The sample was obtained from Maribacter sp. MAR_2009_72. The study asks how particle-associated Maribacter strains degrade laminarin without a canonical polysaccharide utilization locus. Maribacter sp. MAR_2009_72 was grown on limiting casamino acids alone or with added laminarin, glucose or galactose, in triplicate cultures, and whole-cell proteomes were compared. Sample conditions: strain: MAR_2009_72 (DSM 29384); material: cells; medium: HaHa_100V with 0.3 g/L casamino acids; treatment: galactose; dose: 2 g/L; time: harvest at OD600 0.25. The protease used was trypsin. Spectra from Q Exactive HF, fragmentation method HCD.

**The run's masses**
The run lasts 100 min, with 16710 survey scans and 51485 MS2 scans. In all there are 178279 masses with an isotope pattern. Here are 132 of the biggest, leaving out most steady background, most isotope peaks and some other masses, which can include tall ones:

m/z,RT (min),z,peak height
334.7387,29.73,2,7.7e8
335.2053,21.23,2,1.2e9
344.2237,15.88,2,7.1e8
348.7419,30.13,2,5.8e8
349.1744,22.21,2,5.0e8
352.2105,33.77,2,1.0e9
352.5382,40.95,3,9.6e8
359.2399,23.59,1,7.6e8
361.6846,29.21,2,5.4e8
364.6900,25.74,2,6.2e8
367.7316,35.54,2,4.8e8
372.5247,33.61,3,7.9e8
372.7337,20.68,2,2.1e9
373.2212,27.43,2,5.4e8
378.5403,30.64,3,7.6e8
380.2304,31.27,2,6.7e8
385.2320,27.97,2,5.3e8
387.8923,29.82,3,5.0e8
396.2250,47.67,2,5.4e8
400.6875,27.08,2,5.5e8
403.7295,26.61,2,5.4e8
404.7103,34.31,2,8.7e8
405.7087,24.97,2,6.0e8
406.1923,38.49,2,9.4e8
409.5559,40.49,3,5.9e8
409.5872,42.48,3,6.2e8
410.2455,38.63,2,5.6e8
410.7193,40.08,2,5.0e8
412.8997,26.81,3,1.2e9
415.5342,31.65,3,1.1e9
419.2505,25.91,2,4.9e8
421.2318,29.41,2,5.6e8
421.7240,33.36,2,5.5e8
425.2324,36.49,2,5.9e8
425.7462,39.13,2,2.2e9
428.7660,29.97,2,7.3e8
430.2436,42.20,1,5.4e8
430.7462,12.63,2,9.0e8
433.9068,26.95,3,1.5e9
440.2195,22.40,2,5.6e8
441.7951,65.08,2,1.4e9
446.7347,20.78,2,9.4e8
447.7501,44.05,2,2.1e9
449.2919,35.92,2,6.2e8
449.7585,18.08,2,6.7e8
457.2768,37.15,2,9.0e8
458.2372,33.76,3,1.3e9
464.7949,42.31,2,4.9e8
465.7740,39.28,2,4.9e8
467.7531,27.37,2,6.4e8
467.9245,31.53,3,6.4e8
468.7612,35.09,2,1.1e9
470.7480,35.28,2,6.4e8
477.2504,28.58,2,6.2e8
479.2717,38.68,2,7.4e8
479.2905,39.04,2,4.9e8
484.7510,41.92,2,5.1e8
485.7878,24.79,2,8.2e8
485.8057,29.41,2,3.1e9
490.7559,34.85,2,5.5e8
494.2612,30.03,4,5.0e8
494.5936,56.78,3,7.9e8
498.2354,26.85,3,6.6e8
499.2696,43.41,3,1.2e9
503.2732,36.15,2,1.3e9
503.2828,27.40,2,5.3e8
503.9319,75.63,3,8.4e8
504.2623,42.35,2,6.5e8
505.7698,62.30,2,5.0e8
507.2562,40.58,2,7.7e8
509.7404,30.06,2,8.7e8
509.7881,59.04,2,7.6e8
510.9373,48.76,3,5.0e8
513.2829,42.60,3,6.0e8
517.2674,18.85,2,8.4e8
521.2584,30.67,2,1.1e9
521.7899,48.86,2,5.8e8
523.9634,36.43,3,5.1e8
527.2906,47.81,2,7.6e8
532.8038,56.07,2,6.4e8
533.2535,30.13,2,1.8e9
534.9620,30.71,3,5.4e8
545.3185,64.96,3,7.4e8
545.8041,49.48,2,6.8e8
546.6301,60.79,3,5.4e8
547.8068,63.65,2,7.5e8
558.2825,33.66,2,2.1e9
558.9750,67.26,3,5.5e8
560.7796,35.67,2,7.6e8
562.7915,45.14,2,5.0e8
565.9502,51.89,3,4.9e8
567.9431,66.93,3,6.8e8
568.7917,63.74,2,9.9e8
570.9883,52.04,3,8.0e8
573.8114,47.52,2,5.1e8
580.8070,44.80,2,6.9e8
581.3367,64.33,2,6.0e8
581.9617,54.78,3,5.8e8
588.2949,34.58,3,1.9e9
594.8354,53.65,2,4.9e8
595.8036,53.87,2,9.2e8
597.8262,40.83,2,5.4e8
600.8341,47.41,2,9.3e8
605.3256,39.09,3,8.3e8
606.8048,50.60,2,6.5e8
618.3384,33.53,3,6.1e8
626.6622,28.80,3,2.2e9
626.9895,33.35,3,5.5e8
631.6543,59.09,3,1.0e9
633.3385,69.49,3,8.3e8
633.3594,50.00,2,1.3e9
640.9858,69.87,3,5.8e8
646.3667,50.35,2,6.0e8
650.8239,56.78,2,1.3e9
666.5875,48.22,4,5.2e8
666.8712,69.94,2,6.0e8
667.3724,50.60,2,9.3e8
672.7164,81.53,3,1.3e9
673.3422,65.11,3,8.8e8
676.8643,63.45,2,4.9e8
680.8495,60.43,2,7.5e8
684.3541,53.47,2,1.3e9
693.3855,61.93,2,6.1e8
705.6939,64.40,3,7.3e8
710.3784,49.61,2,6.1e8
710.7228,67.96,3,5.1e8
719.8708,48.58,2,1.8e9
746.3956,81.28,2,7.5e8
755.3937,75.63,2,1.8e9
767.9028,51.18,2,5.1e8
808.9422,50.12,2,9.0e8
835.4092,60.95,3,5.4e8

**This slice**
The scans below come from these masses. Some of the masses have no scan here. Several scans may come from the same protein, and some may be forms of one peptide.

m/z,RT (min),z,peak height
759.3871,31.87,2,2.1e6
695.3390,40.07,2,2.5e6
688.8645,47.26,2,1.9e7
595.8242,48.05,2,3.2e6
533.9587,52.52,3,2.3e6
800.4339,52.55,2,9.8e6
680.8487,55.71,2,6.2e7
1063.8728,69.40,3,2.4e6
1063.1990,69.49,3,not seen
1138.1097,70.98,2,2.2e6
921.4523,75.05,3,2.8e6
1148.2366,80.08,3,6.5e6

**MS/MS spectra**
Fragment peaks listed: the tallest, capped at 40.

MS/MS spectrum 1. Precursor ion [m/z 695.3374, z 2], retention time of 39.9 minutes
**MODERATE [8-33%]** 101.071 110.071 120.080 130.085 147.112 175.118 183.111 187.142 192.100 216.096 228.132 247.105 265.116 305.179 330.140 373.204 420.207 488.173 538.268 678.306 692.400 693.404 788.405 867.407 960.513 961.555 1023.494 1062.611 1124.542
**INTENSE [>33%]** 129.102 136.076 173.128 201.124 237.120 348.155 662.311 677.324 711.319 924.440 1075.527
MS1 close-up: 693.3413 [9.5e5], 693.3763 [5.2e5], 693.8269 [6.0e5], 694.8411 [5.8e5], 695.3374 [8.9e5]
ID: YTTVGGVSGFDGTK at M+1, probability 99%
Protein: Ferredoxin--NADP reductase (SAMN05192545_3817, A0ABY0UZY2, Maribacter dokdonensis)
Interpreted peaks: 120.080: F immonium | 129.102: y1-H2O | 130.085: y1-NH3 | 136.076: Y immonium | 147.112: y1 | 237.120: a2 | 247.105: b2-H2O | 265.116: b2 | 305.179: y3 | 348.155: b3-H2O | 420.207: y4 | 711.319: y7 | 867.407: y9 | 924.440: y10 | 1023.494: y11 | 1124.542: y12

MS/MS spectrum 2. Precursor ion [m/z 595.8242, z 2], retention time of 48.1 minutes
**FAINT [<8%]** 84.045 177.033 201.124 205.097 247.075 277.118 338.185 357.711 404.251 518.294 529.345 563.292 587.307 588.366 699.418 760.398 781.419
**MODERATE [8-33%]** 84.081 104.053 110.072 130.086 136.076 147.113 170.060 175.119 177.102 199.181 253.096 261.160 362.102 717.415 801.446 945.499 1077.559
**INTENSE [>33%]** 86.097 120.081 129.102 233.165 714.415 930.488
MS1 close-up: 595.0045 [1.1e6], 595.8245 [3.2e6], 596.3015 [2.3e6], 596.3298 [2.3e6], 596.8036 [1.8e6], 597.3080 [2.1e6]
ID: IFEQLGENIK, probability 80%
Interpreted peaks: 84.045: E-H2O immonium | 84.081: K-NH3 immonium | 86.097: L/I immonium | 120.081: F immonium | 129.102: y1-H2O | 130.086: y1-NH3 | 147.113: y1 | 233.165: a2 | 261.160: b2 | 277.118: int(FE) | 587.307: precursor-NH3^2+ | 801.446: y7 | 930.488: y8 | 1077.559: y9

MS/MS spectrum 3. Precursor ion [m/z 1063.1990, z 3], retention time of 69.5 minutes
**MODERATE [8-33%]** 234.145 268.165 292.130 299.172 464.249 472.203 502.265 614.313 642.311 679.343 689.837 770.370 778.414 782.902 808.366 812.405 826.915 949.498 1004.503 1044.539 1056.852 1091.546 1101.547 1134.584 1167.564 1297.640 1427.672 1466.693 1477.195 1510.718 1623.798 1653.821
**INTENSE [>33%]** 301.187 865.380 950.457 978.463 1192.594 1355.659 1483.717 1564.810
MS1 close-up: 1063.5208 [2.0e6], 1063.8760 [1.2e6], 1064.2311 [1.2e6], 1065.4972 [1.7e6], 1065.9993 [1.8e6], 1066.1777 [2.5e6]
ID: NAIKVDTFDYQTNIPGIYAIGDVNTYPGK, probability 90%
Protein: Ferredoxin--NADP reductase (SAMN05192545_3817, A0ABY0UZY2, Maribacter dokdonensis)
Interpreted peaks: 268.165: int(IPG) | 292.130: int(YQ) | 299.172: b3 | 301.187: y3 | 464.249: y4 | 502.265: int(PGIYA) | 679.343: y6 | 689.837: b12-H2O^2+ | 778.414: y7 | 782.902: y15^2+ | 812.405: b14^2+ | 950.457: y9 | 1004.503: b9 | 1134.584: y11 | 1167.564: b10 | 1297.640: y12 | 1483.717: b27-H2O^2+ | 1510.718: b13 | 1564.810: y15 | 1623.798: b14

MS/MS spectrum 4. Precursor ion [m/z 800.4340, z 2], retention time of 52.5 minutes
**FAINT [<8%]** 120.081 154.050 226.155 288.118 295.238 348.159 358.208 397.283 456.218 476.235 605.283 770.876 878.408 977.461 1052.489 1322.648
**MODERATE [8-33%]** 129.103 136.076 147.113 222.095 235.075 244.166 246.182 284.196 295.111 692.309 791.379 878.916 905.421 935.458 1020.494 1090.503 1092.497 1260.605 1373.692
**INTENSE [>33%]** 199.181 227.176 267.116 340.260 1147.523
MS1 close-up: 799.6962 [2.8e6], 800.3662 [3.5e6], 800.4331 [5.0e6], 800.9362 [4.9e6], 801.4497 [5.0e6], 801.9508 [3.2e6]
ID: LIILGGQNVSEDDVK, probability 99%
Interpreted peaks: 129.103: y1-H2O | 147.113: y1 | 199.181: a2 | 227.176: b2 | 246.182: y2 | 284.196: int(ILG) | 340.260: b3 | 397.283: int(IILG) | 476.235: y4 | 605.283: y5 | 692.309: y6 | 791.379: y7 | 905.421: y8 | 1090.503: y10 | 1147.523: y11 | 1260.605: y12 | 1373.692: y13

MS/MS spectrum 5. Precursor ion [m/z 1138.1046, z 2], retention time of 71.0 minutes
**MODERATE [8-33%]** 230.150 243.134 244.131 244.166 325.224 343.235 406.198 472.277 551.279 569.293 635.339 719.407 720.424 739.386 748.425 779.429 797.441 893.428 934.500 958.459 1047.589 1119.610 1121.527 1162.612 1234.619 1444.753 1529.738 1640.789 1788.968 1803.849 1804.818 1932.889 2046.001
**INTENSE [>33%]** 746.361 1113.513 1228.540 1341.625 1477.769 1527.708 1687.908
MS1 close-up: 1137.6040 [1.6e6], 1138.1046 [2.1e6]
ID: VGSLETPIPFNSALEAQYLPK at M+1, probability 90%
Interpreted peaks: 244.131: b3 | 244.166: y2 | 569.293: b6-H2O | 719.407: y6 | 739.386: y13^2+ | 779.429: b8-H2O | 797.441: b8 | 1119.610: y10 | 1477.769: y13 | 1687.908: y15 | 1788.968: y16

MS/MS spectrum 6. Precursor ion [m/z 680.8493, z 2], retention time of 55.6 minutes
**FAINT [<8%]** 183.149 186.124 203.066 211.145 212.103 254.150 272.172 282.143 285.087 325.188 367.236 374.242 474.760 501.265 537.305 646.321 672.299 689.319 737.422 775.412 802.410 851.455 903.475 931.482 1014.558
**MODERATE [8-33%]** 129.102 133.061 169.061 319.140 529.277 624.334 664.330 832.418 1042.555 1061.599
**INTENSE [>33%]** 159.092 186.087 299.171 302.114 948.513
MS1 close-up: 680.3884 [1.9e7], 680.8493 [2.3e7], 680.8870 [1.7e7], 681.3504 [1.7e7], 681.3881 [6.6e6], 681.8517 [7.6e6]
ID: SDLGKYPAPIWN, probability 99%
Interpreted peaks: 133.061: y1 | 159.092: W immonium | 203.066: b2 | 302.114: y2-NH3 | 319.140: y2 | 501.265: b5 | 529.277: y4 | 646.321: b6-H2O | 664.330: b6 | 832.418: b8 | 1014.558: a10 | 1042.555: b10
Apparently also in the isolation window: GQLLPNLSYNIK/2 at m/z 680.39, with 186.087: b2 | 299.171: b3 | 374.242: y3 | 537.305: y4 | 624.334: y5 | 737.422: y6 | 948.513: y8 | 1061.599: y9

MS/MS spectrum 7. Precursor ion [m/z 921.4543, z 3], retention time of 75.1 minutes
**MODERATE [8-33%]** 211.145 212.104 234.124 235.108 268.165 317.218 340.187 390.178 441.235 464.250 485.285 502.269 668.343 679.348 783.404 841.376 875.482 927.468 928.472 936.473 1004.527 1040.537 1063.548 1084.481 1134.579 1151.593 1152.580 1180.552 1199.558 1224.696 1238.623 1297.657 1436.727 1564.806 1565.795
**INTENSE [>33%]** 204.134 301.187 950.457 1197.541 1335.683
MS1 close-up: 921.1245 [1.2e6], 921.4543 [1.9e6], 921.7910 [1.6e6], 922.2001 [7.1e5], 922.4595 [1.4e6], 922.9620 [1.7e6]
ID: VDTFDYQTNIPGIYAIGDVNTYPGK at M+1, probability 90%
Protein: Ferredoxin--NADP reductase (SAMN05192545_3817, A0ABY0UZY2, Maribacter dokdonensis)
Interpreted peaks: 204.134: y2 | 211.145: int(IP) | 235.108: int(YA) | 268.165: int(IPG) | 301.187: y3 | 464.250: y4 | 502.269: int(PGIYA) | 679.348: y6 | 950.457: y9 | 1063.548: y10 | 1134.579: y11 | 1197.541: b10 | 1297.657: y12 | 1564.806: y15

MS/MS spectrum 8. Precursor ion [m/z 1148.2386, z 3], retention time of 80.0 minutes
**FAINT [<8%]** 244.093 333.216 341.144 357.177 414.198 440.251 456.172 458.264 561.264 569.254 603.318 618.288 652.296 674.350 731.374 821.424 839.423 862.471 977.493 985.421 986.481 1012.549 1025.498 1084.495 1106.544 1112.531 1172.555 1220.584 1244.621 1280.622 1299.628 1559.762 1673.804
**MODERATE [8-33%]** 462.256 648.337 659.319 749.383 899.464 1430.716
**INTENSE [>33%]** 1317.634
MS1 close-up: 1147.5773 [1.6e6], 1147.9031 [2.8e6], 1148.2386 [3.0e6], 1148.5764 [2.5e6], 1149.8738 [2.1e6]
ID: LASSVYAFGESPALGFGLNEIPNEDLTWEVSK at M+2, probability 99%
Interpreted peaks: 244.093: int(NE) | 333.216: y3 | 341.144: int(PNE) | 357.177: int(LNE) | 414.198: int(GLNE) | 440.251: b5-H2O | 456.172: int(PNED) | 458.264: b5 | 462.256: y4 | 569.254: int(PNEDL) | 603.318: b6-H2O | 648.337: y5 | 659.319: y11^2+ | 674.350: b7-H2O | 731.374: y6-H2O | 749.383: y6 | 821.424: b8-H2O | 839.423: b8 | 862.471: y7 | 977.493: y8 | 1025.498: b10 | 1106.544: y9 | 1112.531: b11 | 1220.584: y10 | 1280.622: b13 | 1299.628: y11-H2O | 1317.634: y11 | 1430.716: y12 | 1559.762: y13 | 1673.804: y14

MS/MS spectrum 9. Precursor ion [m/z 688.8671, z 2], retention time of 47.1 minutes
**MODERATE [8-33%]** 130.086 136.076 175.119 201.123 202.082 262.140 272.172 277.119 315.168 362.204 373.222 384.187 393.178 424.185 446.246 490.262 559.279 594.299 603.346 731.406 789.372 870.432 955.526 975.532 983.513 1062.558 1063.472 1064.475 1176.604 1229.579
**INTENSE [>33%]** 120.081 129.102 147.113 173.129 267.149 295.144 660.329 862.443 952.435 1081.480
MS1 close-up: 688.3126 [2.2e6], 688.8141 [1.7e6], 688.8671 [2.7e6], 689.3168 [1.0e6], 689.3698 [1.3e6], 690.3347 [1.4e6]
ID: SLNSLMQLQSQK, probability 99%
Interpreted peaks: 129.102: y1-H2O | 130.086: y1-NH3 | 147.113: y1 | 173.129: a2 | 201.123: b2 | 315.168: b3 | 362.204: y3 | 384.187: b4-H2O | 490.262: y4 | 603.346: y5 | 731.406: y6 | 862.443: y7 | 870.432: b8-NH3 | 975.532: y8 | 1062.558: y9 | 1176.604: y10

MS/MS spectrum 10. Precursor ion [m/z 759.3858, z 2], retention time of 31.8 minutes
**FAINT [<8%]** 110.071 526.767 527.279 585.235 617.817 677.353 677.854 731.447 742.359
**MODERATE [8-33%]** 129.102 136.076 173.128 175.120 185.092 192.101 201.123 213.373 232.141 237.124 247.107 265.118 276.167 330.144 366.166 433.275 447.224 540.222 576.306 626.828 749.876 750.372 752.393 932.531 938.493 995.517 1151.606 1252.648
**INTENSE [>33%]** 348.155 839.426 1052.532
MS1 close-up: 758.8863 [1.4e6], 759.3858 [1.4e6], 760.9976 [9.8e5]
ID: YTTVGGVSGFDGTKK at M+1, probability 99%
Protein: Ferredoxin--NADP reductase (SAMN05192545_3817, A0ABY0UZY2, Maribacter dokdonensis)
Interpreted peaks: 129.102: y1-H2O | 136.076: Y immonium | 173.128: int(TV-CO) | 201.123: int(TV) | 237.124: a2 | 247.107: b2-H2O | 265.118: b2 | 348.155: b3-H2O | 366.166: b3 | 433.275: y4 | 447.224: b4-H2O | 526.767: y11^2+ | 576.306: y12^2+ | 617.817: y13-H2O^2+ | 626.828: y13^2+ | 677.353: y14^2+ | 677.854: y14^2+ isotope | 749.876: precursor-H2O^2+ | 750.372: precursor-NH3^2+ | 752.393: y7 | 839.426: y8 | 938.493: y9 | 995.517: y10 | 1052.532: y11 | 1151.606: y12 | 1252.648: y13

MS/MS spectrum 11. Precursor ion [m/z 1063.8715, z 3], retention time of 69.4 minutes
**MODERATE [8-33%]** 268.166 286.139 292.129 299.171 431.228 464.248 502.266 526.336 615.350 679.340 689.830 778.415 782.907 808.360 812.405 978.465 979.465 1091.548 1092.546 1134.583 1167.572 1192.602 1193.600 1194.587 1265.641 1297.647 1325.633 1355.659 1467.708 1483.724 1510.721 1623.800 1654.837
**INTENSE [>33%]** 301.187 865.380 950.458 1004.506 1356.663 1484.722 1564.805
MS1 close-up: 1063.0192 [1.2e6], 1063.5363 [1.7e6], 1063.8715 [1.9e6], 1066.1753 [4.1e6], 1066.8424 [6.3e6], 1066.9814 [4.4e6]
ID: NAIKVDTFDYQTNIPGIYAIGDVNTYPGK at M+2, probability 90%
Protein: Ferredoxin--NADP reductase (SAMN05192545_3817, A0ABY0UZY2, Maribacter dokdonensis)
Interpreted peaks: 268.166: int(IPG) | 286.139: int(IGD) | 292.129: int(YQ) | 299.171: b3 | 301.187: y3 | 431.228: int(PGIY) | 464.248: y4 | 502.266: int(PGIYA) | 526.336: b5 | 615.350: int(PGIYAI) | 679.340: y6 | 689.830: b12-H2O^2+ | 778.415: y7 | 782.907: y15^2+ | 812.405: b14^2+ | 950.458: y9 | 1004.506: b9 | 1092.546: y20^2+ | 1134.583: y11 | 1167.572: b10 | 1297.647: y12 | 1483.724: b27-H2O^2+ | 1510.721: b13 | 1564.805: y15 | 1623.800: b14

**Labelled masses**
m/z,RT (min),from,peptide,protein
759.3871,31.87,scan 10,YTTVGGVSGFDGTKK at M+1,Ferredoxin--NADP reductase (A0ABY0UZY2)
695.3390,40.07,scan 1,YTTVGGVSGFDGTK at M+1,Ferredoxin--NADP reductase (A0ABY0UZY2)
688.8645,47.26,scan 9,SLNSLMQLQSQK,-
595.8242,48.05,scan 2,IFEQLGENIK (uncertain),-
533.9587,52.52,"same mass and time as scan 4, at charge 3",LIILGGQNVSEDDVK,-
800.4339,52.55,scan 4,LIILGGQNVSEDDVK,-
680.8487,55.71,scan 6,SDLGKYPAPIWN,-
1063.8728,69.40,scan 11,NAIKVDTFDYQTNIPGIYAIGDVNTYPGK at M+2,Ferredoxin--NADP reductase (A0ABY0UZY2)
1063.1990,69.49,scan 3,NAIKVDTFDYQTNIPGIYAIGDVNTYPGK,Ferredoxin--NADP reductase (A0ABY0UZY2)
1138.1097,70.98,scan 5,VGSLETPIPFNSALEAQYLPK at M+1,-
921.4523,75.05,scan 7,VDTFDYQTNIPGIYAIGDVNTYPGK at M+1,Ferredoxin--NADP reductase (A0ABY0UZY2)
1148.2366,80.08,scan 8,LASSVYAFGESPALGFGLNEIPNEDLTWEVSK at M+2,-

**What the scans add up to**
- Scans 1, 3, 7, 10 and 11: 4 peptides of Ferredoxin--NADP reductase (SAMN05192545_3817, A0ABY0UZY2, Maribacter dokdonensis). These scans cover residues 267-295 and 327-341 of its 352 residues.